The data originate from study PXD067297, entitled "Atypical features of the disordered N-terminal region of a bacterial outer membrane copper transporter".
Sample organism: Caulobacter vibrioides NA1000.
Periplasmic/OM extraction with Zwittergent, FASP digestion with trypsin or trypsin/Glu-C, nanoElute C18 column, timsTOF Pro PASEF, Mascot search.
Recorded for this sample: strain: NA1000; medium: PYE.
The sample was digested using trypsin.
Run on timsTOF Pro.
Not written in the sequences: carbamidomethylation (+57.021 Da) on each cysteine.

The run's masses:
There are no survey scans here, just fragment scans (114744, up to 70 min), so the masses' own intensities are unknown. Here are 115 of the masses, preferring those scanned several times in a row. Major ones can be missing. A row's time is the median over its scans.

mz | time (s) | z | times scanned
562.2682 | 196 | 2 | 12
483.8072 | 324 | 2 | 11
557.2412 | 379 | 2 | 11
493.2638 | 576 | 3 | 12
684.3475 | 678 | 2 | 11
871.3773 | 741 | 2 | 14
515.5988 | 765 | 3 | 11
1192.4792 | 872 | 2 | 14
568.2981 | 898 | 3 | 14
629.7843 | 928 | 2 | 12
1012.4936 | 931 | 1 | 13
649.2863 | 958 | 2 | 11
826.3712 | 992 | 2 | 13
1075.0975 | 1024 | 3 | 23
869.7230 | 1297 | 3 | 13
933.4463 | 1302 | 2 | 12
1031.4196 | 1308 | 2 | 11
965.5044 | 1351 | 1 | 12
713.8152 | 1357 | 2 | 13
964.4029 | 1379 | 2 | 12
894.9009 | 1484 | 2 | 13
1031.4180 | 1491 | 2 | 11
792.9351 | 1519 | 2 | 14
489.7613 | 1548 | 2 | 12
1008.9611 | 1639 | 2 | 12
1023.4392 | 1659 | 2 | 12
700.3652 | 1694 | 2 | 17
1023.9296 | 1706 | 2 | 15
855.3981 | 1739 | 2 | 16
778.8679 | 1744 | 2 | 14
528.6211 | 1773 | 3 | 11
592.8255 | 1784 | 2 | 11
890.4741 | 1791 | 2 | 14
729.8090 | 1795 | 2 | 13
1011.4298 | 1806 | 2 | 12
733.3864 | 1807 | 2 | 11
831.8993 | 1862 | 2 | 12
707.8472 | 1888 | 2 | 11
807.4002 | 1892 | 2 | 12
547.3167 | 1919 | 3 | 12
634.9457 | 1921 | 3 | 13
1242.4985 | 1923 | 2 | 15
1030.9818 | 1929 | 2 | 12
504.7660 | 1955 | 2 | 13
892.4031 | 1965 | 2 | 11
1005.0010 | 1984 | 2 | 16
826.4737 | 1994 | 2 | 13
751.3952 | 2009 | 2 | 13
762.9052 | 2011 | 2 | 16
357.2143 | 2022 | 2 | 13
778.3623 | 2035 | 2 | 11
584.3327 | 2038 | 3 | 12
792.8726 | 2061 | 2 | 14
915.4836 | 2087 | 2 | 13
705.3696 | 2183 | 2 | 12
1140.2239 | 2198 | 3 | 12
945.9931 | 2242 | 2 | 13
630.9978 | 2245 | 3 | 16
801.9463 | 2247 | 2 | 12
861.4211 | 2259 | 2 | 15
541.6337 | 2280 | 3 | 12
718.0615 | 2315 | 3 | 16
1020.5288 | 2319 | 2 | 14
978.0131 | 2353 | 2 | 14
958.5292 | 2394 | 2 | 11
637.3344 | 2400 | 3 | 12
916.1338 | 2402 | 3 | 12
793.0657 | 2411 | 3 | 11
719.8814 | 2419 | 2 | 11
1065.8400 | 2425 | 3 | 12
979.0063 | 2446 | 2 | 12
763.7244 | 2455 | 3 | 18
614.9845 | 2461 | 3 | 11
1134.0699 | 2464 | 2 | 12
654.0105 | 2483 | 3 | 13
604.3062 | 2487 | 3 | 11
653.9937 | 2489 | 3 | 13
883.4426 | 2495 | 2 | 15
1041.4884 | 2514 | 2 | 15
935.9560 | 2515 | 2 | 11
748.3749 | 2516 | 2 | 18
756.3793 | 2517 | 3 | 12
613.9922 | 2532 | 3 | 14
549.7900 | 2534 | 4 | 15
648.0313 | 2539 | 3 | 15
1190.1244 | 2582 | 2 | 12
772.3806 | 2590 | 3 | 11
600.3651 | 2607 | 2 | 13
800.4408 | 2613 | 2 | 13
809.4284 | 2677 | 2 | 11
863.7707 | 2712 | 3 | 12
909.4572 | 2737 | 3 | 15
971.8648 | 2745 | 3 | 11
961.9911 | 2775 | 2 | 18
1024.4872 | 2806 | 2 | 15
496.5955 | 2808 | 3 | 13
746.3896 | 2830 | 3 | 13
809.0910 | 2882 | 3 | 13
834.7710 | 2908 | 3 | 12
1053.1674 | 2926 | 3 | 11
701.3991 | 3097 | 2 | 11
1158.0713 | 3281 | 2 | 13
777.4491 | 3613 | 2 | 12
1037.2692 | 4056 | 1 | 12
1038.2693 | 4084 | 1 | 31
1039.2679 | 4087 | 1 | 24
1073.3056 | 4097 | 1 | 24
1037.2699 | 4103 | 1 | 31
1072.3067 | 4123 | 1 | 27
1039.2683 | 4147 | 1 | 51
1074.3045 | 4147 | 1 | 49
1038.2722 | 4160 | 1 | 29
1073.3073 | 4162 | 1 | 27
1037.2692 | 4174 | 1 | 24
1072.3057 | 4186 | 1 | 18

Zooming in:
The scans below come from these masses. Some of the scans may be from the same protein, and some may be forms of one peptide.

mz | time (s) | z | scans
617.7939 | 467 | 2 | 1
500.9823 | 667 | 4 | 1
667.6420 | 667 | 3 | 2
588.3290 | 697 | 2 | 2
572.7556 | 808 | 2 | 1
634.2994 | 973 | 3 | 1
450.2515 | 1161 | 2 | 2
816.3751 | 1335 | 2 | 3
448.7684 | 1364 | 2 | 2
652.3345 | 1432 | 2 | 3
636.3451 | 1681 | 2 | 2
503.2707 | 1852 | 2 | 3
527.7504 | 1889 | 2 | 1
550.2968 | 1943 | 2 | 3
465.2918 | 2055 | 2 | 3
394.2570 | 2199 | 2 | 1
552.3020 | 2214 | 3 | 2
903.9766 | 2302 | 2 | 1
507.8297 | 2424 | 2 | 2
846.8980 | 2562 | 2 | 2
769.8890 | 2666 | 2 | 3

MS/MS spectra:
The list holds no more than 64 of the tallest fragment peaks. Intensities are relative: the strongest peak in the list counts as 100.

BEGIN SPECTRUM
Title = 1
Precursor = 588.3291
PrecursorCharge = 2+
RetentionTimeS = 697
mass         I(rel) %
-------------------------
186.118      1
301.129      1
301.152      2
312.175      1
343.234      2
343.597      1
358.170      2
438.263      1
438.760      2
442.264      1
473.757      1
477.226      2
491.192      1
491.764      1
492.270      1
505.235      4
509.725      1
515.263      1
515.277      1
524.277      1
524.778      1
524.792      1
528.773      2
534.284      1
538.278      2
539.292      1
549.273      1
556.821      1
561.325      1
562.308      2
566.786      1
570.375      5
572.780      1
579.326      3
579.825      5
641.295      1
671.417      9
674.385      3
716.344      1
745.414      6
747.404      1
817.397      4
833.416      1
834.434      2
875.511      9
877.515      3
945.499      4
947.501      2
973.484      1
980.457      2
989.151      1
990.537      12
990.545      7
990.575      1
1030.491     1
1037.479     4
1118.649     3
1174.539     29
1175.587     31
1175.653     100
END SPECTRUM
Fragment matches: 343.234 [y3+ +PVK], 570.375 [y5+ +AR], 671.417 [y6+ +T], 875.511 [y8+ +GF], 438.263 [y8++], 990.537 [y9+ +D], 1118.649 [y10+ +K], 301.152 [b3+ +GKD], 358.170 [b4+ +G], 505.235 [b5+ +F], 833.416 [b8+ +TAR], 515.277 [b10++ +PV], 579.326 [precursor-H2O++], 579.825 [precursor-NH3++], 1175.653 [precursor+]
Plausible peptides:
  GKDGFTARPVK (0.99)

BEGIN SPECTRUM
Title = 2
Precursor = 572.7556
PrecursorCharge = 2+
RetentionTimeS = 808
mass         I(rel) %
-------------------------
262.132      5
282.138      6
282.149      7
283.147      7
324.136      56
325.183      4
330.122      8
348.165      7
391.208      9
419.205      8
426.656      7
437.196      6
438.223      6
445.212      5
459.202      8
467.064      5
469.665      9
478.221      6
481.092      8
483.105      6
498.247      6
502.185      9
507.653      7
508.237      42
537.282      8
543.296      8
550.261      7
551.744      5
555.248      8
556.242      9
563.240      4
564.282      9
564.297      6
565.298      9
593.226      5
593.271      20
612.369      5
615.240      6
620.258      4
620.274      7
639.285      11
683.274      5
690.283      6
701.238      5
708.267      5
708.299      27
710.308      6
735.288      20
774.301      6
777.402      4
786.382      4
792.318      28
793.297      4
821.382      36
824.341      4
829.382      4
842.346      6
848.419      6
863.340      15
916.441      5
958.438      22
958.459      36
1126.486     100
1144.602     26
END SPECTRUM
Fragment matches: 593.271 [y5+], 708.299 [y6+ +D], 821.382 [y7+ +I], 958.438 [y8+ +H], 508.237 [y9++ +G], 683.274 [b6+], 690.283 [y6-H2O+], 419.205 [b4-H2O+]
Plausible peptides:
  EGHIDMSAER (0.99)

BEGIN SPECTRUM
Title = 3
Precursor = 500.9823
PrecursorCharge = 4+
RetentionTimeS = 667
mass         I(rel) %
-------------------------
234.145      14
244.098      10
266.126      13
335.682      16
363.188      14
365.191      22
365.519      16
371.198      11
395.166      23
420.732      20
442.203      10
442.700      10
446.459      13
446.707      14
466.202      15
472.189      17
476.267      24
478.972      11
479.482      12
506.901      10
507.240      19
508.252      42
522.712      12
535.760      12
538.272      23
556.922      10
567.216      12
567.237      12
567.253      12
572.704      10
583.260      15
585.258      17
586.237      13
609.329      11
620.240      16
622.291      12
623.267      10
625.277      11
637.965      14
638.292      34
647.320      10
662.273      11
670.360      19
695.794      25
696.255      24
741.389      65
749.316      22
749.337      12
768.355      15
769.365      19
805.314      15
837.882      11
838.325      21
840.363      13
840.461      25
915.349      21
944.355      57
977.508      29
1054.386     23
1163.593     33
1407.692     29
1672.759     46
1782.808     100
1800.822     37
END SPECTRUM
Fragment matches: 234.145 [y2+ +SK], 363.188 [y3+ +E], 476.267 [y4+ +I], 670.360 [y6+ +GH], 335.682 [y6++], 741.389 [y7+ +A], 371.198 [y7++], 840.461 [y8+ +V], 420.732 [y8++], 977.508 [y9+ +H], 1163.593 [y11+ +AD], 768.355 [y15++], 1672.759 [y16+ +H], 1800.822 [y17+ +Q], 466.202 [b4+], 838.325 [b8+], 538.272 [y10-NH3++], 638.292 [y12-NH3++], 1782.808 [y17-H2O+], 266.126 [internal QH], 365.191 [internal HVAG], 395.166 [internal EQH]
Plausible peptides:
  AEQHEGGEADHVAGHIESK (0.99)

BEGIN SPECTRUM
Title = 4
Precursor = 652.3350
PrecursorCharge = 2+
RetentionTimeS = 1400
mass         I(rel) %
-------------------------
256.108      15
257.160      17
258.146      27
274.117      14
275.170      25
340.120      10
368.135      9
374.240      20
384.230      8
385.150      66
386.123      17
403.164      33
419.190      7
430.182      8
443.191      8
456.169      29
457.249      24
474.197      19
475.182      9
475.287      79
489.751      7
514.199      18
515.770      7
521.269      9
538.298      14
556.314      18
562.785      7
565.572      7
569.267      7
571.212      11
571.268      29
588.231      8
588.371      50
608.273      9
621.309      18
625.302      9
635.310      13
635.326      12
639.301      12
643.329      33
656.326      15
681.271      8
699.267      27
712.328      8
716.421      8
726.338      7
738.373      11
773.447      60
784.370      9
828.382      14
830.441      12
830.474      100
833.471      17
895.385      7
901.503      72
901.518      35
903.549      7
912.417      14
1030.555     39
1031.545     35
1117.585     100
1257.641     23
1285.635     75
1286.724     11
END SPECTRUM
Fragment matches: 275.170 [y2+ +QK], 374.240 [y3+ +V], 475.287 [y4+ +T], 588.371 [y5+ +I], 716.421 [y6+ +Q], 773.447 [y7+ +G], 830.474 [y8+ +G], 901.503 [y9+ +A], 1030.555 [y10+ +E], 515.770 [y10++], 1117.585 [y11+ +S], 274.117 [b2+ +WS], 403.164 [b3+ +E], 474.197 [b4+ +A], 588.231 [b6+ +GG], 257.160 [y2-H2O+], 258.146 [y2-NH3+], 256.108 [b2-H2O+], 385.150 [b3-H2O+], 699.267 [b7-NH3+], 912.417 [b9-H2O+], 643.329 [precursor-H2O++]
Plausible peptides:
  WSEAGGQITVQK (0.99)

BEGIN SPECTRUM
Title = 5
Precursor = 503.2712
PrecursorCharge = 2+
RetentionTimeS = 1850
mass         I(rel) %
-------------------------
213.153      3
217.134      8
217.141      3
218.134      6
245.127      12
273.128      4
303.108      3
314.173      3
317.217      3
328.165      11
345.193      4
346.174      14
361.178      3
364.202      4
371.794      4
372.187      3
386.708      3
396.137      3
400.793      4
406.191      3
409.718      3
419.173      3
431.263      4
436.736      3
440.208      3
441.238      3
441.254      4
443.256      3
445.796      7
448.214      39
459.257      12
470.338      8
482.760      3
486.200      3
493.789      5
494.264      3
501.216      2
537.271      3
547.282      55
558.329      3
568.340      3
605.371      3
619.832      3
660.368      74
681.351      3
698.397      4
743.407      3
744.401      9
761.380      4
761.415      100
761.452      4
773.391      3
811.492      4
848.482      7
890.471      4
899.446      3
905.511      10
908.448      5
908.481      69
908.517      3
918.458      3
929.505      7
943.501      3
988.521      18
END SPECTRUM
Fragment matches: 361.178 [y3+ +ADR], 448.214 [y4+ +S], 547.282 [y5+ +V], 660.368 [y6+ +L], 761.415 [y7+ +T], 908.481 [y8+ +F], 245.127 [b2+ +PF], 346.174 [b3+ +T], 459.257 [b4+ +L], 558.329 [b5+ +V], 743.407 [y7-H2O+], 744.401 [y7-NH3+], 890.471 [y8-H2O+], 328.165 [b3-H2O+], 441.254 [b4-H2O+], 698.397 [b7-H2O+], 217.134 [a2+], 431.263 [a4+], 494.264 [precursor-H2O++]
Plausible peptides:
  PFTLVSADR (0.99)

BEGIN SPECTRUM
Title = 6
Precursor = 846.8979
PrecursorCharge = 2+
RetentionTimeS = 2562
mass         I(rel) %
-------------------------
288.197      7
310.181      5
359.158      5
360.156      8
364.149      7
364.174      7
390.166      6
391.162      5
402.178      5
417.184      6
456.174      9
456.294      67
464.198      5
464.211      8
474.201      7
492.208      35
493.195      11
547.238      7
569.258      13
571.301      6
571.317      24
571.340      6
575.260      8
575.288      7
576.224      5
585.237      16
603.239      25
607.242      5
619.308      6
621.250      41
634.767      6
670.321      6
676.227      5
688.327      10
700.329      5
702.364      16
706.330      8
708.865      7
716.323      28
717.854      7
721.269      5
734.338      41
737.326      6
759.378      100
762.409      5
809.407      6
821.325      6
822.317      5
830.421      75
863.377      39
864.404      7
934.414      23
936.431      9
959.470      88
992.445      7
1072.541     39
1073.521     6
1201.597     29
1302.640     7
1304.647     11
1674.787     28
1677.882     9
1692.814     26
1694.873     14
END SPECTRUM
Fragment matches: 456.294 [y4+], 571.317 [y5+ +D], 702.364 [y6+ +M], 759.378 [y7+ +G], 830.421 [y8+ +A], 959.470 [y9+ +E], 1072.541 [y10+ +I], 1201.597 [y11+ +E], 1302.640 [y12+ +T], 391.162 [b4+], 492.208 [b5+ +T], 621.250 [b6+ +E], 734.338 [b7+ +I], 863.377 [b8+ +E], 934.414 [b9+ +A], 474.201 [b5-H2O+], 603.239 [b6-H2O+], 716.323 [b7-H2O+], 364.149 [internal DFT], 493.195 [internal DFTE]
Plausible peptides:
  GADFTEIEAGMDPALR (0.99)

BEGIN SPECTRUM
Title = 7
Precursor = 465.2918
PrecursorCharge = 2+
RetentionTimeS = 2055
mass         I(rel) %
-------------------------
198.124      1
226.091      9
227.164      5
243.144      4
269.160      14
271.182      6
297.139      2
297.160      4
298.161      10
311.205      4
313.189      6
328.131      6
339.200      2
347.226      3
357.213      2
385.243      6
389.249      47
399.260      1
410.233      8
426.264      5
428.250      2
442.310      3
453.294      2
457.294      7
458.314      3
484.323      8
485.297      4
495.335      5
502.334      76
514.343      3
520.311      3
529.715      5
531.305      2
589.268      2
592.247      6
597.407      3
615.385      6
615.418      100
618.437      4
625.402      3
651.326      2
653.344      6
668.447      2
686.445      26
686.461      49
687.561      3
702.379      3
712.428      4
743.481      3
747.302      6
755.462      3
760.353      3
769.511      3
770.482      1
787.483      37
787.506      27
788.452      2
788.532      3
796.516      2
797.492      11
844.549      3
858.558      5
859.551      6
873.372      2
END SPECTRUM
Fragment matches: 389.249 [y3+ +TLR], 502.334 [y4+ +L], 615.418 [y5+ +I], 686.461 [y6+ +A], 787.506 [y7+ +T], 428.250 [b5+], 755.462 [b8+ +LTL], 271.182 [y2-NH3+], 484.323 [y4-H2O+], 597.407 [y5-H2O+], 668.447 [y6-H2O+], 770.482 [y7-NH3+], 385.243 [y7-H2O++], 297.160 [b4-H2O+], 410.233 [b5-H2O+], 357.213 [internal ATAI], 399.260 [internal TAIL]
Plausible peptides:
  AATAILTLR (0.99)

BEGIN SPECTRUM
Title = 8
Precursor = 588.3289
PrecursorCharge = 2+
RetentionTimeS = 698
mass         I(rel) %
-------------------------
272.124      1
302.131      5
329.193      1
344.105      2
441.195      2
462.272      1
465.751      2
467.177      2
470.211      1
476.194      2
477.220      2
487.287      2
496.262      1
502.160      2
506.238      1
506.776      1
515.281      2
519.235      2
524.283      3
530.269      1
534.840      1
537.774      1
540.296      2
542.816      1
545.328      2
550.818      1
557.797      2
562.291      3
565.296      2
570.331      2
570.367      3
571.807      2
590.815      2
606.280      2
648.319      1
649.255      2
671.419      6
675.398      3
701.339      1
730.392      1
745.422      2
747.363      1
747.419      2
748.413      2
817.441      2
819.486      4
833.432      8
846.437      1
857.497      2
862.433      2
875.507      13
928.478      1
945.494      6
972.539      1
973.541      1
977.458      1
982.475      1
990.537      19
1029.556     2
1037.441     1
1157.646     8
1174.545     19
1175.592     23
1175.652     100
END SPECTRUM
The same precursor as scan 1 and at about the same time. The peaks in common include scan 1's b8+, b10++, y5+, y6+, y8+ and y9+.
Fragment matches: 570.367 [y5+], 671.419 [y6+ +T], 875.507 [y8+ +GF], 990.537 [y9+ +D], 606.280 [b6+], 833.432 [b8+ +AR], 465.751 [b9++ +P], 1029.556 [b10+ +V], 515.281 [b10++], 857.497 [y8-H2O+], 972.539 [y9-H2O+], 550.818 [y10-H2O++], 1175.652 [precursor+], 329.193 [internal TAR], 973.541 [y9-H2O+ isotope]
Plausible peptides:
  GKDGFTARPVK (0.99)

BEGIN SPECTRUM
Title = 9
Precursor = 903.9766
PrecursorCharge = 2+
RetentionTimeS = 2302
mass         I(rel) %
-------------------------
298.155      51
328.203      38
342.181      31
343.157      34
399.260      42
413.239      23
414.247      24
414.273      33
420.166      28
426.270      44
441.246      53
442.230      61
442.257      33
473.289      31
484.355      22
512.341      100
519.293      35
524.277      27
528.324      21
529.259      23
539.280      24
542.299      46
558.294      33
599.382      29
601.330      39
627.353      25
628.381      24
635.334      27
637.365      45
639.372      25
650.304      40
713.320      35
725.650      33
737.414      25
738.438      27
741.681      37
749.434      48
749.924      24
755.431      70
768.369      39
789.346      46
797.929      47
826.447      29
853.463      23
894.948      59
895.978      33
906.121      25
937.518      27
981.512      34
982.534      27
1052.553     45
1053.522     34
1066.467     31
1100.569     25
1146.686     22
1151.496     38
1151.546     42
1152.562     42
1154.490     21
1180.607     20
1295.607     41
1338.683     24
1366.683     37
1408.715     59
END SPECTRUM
Fragment matches: 601.330 [y5+], 826.447 [y7+ +PQ], 1052.553 [y9+ +PE], 1180.607 [y10+ +Q], 1295.607 [y11+ +D], 1408.715 [y12+ +L], 853.463 [y15++ +LAL], 399.260 [b4+], 512.341 [b5+ +L], 755.431 [b7+ +DQ], 981.512 [b9+ +PE], 737.414 [b7-H2O+], 413.239 [internal ALLD]
Plausible peptides:
  TLALLDQPEPQEPTVR (0.90)
Likely co-fragmented peptide: VNGAVTITDSAAASATTAGK (2+, m/z 903.46): 342.181 [b4+], 441.246 [b5+], 542.299 [b6+], 635.334 [y7+]

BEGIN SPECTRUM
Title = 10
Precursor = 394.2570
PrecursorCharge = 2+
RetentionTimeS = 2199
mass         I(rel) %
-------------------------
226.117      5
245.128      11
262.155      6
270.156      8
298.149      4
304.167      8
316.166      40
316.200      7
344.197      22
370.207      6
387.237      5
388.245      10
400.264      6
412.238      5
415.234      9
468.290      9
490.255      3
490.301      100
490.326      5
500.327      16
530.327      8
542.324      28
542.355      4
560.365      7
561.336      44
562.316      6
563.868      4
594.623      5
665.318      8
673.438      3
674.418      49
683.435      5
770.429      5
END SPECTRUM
Fragment matches: 490.301 [y4+], 561.336 [y5+ +A], 674.418 [y6+ +L], 542.324 [b5+], 245.128 [internal PF], 316.166 [internal APF], 344.197 [internal PFV], 415.234 [internal APFV]
Plausible peptides:
  LLAPFVK (0.95)

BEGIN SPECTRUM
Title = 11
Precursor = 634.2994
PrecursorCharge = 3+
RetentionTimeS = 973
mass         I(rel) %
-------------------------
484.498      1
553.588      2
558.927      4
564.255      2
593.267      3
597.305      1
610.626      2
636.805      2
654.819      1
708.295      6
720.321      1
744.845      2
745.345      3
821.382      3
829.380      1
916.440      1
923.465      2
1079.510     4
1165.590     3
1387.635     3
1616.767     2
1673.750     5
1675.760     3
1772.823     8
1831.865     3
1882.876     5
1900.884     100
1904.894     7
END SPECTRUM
Relative to scan 2, this peptide measures about 756.38 Da heavier. Recurring here: that scan's y5+, y6+ and y7+.
Fragment matches: 593.267 [y5+], 708.295 [y6+ +D], 821.382 [y7+ +I], 636.805 [y11++], 1387.635 [y12+ +D], 744.845 [y13++ +T], 1673.750 [y15+ +GQ], 1772.823 [y16+ +V], 597.305 [b12++], 654.819 [b13++ +D], 720.321 [b14++ +M], 1900.884 [precursor+], 745.345 [y13++ isotope]
Plausible peptides:
  AGVGQTDKEGHIDMSAER (0.99)

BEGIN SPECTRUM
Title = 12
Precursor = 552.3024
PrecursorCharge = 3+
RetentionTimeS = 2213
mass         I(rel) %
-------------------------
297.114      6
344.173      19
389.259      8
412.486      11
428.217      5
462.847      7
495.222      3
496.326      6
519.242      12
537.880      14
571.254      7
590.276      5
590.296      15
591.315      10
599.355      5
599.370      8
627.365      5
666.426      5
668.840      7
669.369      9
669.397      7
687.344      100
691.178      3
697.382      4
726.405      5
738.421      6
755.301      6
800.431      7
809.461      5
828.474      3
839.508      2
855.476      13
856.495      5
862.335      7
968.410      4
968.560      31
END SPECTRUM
Fragment matches: 590.296 [y6+], 687.344 [y7+ +P], 344.173 [y7++], 800.431 [y8+ +L], 669.397 [b6+], 855.476 [b7+ +W], 968.560 [b8+ +L], 428.217 [internal EVQA]
Plausible peptides:
  KIEVQAWLPASDAAR (0.90)

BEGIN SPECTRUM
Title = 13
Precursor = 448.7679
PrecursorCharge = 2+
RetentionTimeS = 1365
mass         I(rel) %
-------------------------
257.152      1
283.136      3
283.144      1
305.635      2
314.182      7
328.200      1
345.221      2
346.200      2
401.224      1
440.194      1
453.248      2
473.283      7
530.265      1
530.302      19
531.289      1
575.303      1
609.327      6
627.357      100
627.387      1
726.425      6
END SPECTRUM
Fragment matches: 345.221 [y3+ +AVR], 473.283 [y4+ +Q], 530.302 [y5+ +G], 627.357 [y6+ +P], 314.182 [y6++], 726.425 [y7+ +V], 328.200 [y3-NH3+], 453.248 [internal PGQAV]
Plausible peptides:
  GLVPGQAVR (0.99)

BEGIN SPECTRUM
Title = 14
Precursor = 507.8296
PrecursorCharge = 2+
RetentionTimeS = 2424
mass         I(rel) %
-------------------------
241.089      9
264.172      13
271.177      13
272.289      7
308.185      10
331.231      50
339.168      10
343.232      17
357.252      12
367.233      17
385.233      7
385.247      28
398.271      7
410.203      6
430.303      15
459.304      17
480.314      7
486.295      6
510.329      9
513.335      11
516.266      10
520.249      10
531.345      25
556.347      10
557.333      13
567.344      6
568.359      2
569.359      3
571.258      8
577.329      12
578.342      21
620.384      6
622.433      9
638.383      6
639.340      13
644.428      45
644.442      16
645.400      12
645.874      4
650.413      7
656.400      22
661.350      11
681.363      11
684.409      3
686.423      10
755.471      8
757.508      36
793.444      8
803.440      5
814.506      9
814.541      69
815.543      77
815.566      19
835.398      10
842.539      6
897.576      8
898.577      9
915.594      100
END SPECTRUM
Fragment matches: 331.231 [y3+ +AIK], 430.303 [y4+ +V], 531.345 [y5+ +T], 644.428 [y6+ +L], 757.508 [y7+ +L], 814.541 [y8+ +G], 915.594 [y9+ +T], 755.471 [b8+], 513.335 [y5-H2O+], 897.576 [y9-H2O+], 898.577 [y9-NH3+], 567.344 [b6-H2O+]
Plausible peptides:
  VTGLLTVAIK (0.99)

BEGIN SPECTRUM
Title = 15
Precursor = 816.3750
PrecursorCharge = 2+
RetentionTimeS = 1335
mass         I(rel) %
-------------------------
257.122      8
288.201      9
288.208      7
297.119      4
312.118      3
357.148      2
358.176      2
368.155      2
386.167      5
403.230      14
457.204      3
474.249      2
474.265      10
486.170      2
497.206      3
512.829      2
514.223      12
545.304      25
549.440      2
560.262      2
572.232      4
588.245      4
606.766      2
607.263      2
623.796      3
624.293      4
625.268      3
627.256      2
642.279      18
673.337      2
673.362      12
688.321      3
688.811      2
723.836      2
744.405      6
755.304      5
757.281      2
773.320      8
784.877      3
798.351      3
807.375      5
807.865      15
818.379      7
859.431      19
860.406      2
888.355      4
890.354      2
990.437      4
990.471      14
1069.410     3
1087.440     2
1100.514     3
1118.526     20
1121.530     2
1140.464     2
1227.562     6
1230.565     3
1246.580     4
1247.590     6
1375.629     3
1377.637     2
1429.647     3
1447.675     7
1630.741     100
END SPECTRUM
Fragment matches: 288.201 [y2+ +LR], 403.230 [y3+ +D], 474.265 [y4+ +A], 545.304 [y5+ +A], 673.362 [y6+ +Q], 744.405 [y7+ +A], 859.431 [y8+ +D], 990.471 [y9+ +M], 1118.526 [y10+ +Q], 1246.580 [y11+ +Q], 623.796 [y11++], 1375.629 [y12+ +E], 688.321 [y12++], 723.836 [y13++ +A], 257.122 [b3+ +GQA], 386.167 [b4+ +E], 514.223 [b5+ +Q], 642.279 [b6+ +Q], 773.320 [b7+ +M], 888.355 [b8+ +D], 1087.440 [b10+ +AQ], 1100.514 [y10-H2O+], 1429.647 [y13-NH3+], 368.155 [b4-H2O+], 497.206 [b5-NH3+], 625.268 [b6-NH3+], 755.304 [b7-H2O+], 1140.464 [b11-H2O+], 807.375 [precursor-H2O++], 807.865 [precursor-NH3++], 457.204 [internal QAEQ], 624.293 [y11++ isotope], 1247.590 [y11+ isotope]
Plausible peptides:
  GQAEQQMDAQAADLR (0.99)

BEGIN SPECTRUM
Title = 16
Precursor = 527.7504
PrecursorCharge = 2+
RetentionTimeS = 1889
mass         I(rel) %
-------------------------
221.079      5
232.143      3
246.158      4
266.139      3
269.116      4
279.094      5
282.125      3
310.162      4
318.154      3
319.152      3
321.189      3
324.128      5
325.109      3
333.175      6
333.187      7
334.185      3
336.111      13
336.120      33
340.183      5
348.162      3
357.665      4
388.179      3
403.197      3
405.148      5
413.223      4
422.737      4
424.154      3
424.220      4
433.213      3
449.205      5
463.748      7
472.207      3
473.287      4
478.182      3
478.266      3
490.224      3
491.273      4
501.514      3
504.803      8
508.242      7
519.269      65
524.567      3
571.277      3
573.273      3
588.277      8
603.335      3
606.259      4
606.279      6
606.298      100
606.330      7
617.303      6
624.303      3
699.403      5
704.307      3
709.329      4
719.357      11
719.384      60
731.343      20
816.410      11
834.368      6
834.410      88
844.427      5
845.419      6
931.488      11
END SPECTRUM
Fragment matches: 246.158 [y2+ +AR], 333.187 [y3+ +S], 519.269 [y4+ +W], 606.298 [y5+ +S], 719.384 [y6+ +L], 834.410 [y7+ +D], 336.120 [b3+ +GYD], 449.205 [b4+ +L], 816.410 [y7-H2O+], 704.307 [b6-H2O+]
Plausible peptides:
  GYDLSWSAR (0.99)

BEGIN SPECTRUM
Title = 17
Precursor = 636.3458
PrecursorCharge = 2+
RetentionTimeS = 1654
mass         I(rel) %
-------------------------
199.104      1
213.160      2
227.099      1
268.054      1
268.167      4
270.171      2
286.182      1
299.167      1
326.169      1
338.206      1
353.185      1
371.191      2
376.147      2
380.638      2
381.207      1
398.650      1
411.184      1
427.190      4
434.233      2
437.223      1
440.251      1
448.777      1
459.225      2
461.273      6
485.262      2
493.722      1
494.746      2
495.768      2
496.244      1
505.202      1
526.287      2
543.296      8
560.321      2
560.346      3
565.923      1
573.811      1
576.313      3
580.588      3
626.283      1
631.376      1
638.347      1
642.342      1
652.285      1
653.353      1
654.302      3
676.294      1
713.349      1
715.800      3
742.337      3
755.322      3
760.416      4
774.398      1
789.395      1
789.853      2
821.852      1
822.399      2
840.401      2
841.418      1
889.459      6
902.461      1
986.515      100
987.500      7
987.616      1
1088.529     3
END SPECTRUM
Fragment matches: 461.273 [y4+], 560.346 [y5+ +V], 631.376 [y6+ +A], 760.416 [y7+ +E], 889.459 [y8+ +E], 986.515 [y9+ +P], 543.296 [y10++ +V], 286.182 [b3+ +VSV], 268.167 [b3-H2O+], 326.169 [internal VPE]
Plausible peptides:
  VSVPEEAVQSVK (0.99)

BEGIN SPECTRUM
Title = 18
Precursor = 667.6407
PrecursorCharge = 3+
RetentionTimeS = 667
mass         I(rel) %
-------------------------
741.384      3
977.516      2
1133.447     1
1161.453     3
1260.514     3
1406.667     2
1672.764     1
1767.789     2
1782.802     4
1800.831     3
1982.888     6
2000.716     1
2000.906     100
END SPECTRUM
Same neutral mass as scan 3, in a different charge state and at about the same time. The peaks in common include that scan's y7+, y9+, y16+ and y17+.
Fragment matches: 741.384 [y7+], 977.516 [y9+ +HV], 1406.667 [y14+], 1672.764 [y16+ +HE], 1800.831 [y17+ +Q], 1161.453 [b11+], 1260.514 [b12+ +V], 1767.789 [b17+], 1782.802 [y17-H2O+], 2000.906 [precursor+]
Plausible peptides:
  AEQHEGGEADHVAGHIESK (0.90)

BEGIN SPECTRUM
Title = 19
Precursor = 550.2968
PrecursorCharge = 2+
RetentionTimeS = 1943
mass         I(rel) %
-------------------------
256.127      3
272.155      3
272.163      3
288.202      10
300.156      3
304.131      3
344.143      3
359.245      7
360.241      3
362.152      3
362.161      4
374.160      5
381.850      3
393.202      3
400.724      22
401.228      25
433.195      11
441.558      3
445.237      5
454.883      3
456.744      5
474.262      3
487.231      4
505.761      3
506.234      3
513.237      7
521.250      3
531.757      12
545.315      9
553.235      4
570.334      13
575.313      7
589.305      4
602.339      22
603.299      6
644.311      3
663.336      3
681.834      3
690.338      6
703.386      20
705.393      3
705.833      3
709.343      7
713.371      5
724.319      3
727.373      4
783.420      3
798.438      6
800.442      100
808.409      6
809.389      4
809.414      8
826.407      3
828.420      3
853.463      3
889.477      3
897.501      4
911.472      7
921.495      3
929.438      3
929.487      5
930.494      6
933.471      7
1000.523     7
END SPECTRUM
Fragment matches: 288.202 [y2+ +LR], 359.245 [y3+ +A], 545.315 [y4+ +W], 602.339 [y5+ +G], 703.386 [y6+ +T], 800.442 [y7+ +P], 400.724 [y7++], 929.487 [y8+ +E], 1000.523 [y9+ +A], 300.156 [b3+ +VAE], 783.420 [y7-NH3+], 911.472 [y8-H2O+], 272.163 [a3+], 256.127 [internal PTG], 930.494 [y8+ isotope]
Plausible peptides:
  VAEPTGWALR (0.99)
Likely co-fragmented peptide: SHHALGANSFIEDKDTGELR (4+, m/z 550.02): 433.195 [b4+], 575.313 [y5+], 603.299 [b6+], 690.338 [y6+]

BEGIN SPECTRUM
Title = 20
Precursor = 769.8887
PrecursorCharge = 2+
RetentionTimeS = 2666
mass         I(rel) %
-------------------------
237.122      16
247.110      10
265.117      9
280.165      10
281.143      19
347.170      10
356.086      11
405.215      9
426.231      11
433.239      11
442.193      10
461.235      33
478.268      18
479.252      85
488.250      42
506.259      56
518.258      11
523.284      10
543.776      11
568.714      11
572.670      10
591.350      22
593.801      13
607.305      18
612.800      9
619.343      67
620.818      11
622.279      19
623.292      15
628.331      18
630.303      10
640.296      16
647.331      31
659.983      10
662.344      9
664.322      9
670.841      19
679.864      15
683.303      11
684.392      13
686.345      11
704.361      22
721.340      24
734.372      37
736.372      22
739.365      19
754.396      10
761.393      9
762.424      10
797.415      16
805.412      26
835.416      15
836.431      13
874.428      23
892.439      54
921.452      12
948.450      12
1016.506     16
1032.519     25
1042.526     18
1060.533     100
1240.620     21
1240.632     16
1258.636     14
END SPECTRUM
Fragment matches: 479.252 [y4+], 647.331 [y6+ +PA], 704.361 [y7+ +G], 805.412 [y8+ +T], 265.117 [b2+ +TY], 506.259 [b5+ +LGA], 619.343 [b6+ +I], 734.372 [b7+ +D], 835.416 [b8+ +T], 892.439 [b9+ +G], 1060.533 [b11+ +PA], 1258.636 [b13+ +PT], 461.235 [y4-H2O+], 686.345 [y7-H2O+], 247.110 [b2-H2O+], 488.250 [b5-H2O+], 874.428 [b9-H2O+], 1042.526 [b11-H2O+], 1240.620 [b13-H2O+], 237.122 [a2+], 478.268 [a5+], 591.350 [a6+], 405.215 [internal YLGA]
Plausible peptides:
  TYLGAIDTGPAPTVY (0.99)

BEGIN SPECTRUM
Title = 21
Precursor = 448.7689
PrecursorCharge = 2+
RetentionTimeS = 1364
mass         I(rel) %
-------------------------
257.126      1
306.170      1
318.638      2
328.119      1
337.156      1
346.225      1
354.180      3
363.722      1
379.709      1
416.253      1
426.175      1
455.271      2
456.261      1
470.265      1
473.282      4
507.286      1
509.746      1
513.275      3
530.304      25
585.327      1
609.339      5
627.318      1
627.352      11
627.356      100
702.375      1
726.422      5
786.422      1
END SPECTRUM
The same precursor as scan 13 and at about the same time. The peaks in common include scan 13's y4+, y5+, y6+ and y7+.
Fragment matches: 473.282 [y4+], 530.304 [y5+ +G], 627.356 [y6+ +P], 726.422 [y7+ +V], 455.271 [y4-H2O+], 456.261 [y4-NH3+], 513.275 [y5-NH3+]
Plausible peptides:
  GLVPGQAVR (0.99)

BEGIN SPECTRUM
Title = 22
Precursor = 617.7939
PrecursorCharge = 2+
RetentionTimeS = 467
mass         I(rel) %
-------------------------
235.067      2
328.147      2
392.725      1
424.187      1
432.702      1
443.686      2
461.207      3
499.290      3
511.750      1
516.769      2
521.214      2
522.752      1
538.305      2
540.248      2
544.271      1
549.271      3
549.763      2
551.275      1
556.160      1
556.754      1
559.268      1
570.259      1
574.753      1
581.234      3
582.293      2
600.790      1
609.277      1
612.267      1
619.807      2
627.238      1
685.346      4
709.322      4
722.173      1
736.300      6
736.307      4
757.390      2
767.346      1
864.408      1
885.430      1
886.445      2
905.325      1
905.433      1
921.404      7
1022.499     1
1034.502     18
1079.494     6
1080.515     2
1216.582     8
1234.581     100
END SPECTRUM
Fragment matches: 736.300 [y7+], 864.408 [y8+ +K], 432.702 [y8++], 921.404 [y9+ +G], 461.207 [y9++], 1034.502 [y10+ +L], 499.290 [b5+], 685.346 [b7+ +GE], 885.430 [b9+ +AE], 1022.499 [b10+ +H], 511.750 [b10++], 1079.494 [b11+ +G], 424.187 [y8-NH3++], 538.305 [b6-H2O+], 609.277 [precursor-NH3++], 1234.581 [precursor+]
Plausible peptides:
  AELGKGEAEHGH (0.99)

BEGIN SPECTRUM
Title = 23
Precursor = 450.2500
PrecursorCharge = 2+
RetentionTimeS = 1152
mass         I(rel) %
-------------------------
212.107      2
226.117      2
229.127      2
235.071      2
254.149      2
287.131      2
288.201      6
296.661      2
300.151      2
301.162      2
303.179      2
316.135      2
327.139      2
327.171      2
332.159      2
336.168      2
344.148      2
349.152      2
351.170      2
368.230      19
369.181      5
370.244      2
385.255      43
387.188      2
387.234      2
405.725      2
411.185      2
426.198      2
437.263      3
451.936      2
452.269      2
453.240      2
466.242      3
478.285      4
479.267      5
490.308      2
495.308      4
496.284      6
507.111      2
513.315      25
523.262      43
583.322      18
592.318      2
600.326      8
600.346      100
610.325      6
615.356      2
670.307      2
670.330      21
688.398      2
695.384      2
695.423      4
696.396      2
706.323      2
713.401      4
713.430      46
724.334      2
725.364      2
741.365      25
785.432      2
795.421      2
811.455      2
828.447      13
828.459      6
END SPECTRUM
Fragment matches: 288.201 [y2+ +IR], 385.255 [y3+ +P], 513.315 [y4+ +Q], 600.346 [y5+ +S], 713.430 [y6+ +L], 828.459 [y7+ +D], 300.151 [b3+ +ADL], 387.188 [b4+ +S], 368.230 [y3-NH3+], 496.284 [y4-NH3+], 583.322 [y5-NH3+], 695.423 [y6-H2O+], 696.396 [y6-NH3+], 405.725 [y7-H2O++], 369.181 [b4-H2O+], 226.117 [internal QP]
Plausible peptides:
  ADLSQPIR (0.99)
Likely co-fragmented peptide: SAAFGYGAR (2+, m/z 450.22): 303.179 [y3+], 466.242 [y4+], 523.262 [y5+], 670.330 [y6+], 741.365 [y7+]

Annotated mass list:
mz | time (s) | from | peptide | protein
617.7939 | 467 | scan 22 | AELGKGEAEHGH | Nickel-cobalt-cadmium resistance protein NccB (A0A0H3CAR8)
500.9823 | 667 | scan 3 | AEQHEGGEADHVAGHIESK | Nickel-cobalt-cadmium resistance protein NccB (A0A0H3CAR8)
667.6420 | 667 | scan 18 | AEQHEGGEADHVAGHIESK | Nickel-cobalt-cadmium resistance protein NccB (A0A0H3CAR8)
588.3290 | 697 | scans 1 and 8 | GKDGFTARPVK | Nickel-cobalt-cadmium resistance protein NccB (A0A0H3CAR8)
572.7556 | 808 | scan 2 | EGHIDMSAER | Nickel-cobalt-cadmium resistance protein NccB (A0A0H3CAR8)
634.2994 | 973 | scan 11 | AGVGQTDKEGHIDMSAER | Nickel-cobalt-cadmium resistance protein NccB (A0A0H3CAR8)
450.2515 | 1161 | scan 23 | ADLSQPIR | DUF2125 domain-containing protein (A0A0H3CBR5)
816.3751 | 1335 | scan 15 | GQAEQQMDAQAADLR | DUF2125 domain-containing protein (A0A0H3CBR5)
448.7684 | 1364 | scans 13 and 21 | GLVPGQAVR | Nickel-cobalt-cadmium resistance protein NccB (A0A0H3CAR8)
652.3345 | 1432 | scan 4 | WSEAGGQITVQK | DUF2125 domain-containing protein (A0A0H3CBR5)
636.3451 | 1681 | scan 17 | VSVPEEAVQSVK | Nickel-cobalt-cadmium resistance protein NccB (A0A0H3CAR8)
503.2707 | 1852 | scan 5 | PFTLVSADR | DUF2125 domain-containing protein (A0A0H3CBR5)
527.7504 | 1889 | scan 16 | GYDLSWSAR | DUF2125 domain-containing protein (A0A0H3CBR5)
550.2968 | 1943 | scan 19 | VAEPTGWALR | DUF2125 domain-containing protein (A0A0H3CBR5)
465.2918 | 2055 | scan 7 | AATAILTLR | Nickel-cobalt-cadmium resistance protein NccB (A0A0H3CAR8)
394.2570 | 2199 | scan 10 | LLAPFVK | chrR
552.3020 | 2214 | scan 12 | KIEVQAWLPASDAAR | Nickel-cobalt-cadmium resistance protein NccB (A0A0H3CAR8)
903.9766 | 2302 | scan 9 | TLALLDQPEPQEPTVR | chrR
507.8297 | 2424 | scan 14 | VTGLLTVAIK | DUF2125 domain-containing protein (A0A0H3CBR5)
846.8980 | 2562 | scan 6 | GADFTEIEAGMDPALR | Glutaredoxin (A0A0H3C4T7)
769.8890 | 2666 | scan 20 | TYLGAIDTGPAPTVY | DUF2125 domain-containing protein (A0A0H3CBR5)

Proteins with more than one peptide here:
- Scans 1, 2, 3, 7, 8, 11, 12, 13, 17, 18, 21 and 22: 9 peptides of Nickel-cobalt-cadmium resistance protein NccB (CCNA_02807, A0A0H3CAR8). These scans cover residues 46-82, 257-271, 304-312, 317-325, 339-350, 359-369 and 400-411 of its 411 residues.
- Scans 4, 5, 14, 15, 16, 19, 20 and 23: 8 peptides of DUF2125 domain-containing protein (CCNA_02304, A0A0H3CBR5). These scans cover residues 44-58, 61-69, 87-96, 168-176, 242-253, 278-287, 290-297 and 327-341 of its 341 residues.
- Scans 9 and 10: 2 peptides of Anti-sigma factor, ChrR-family (chrR, A0A0H3C6C8). These scans cover residues 69-84 and 205-211 of its 212 residues.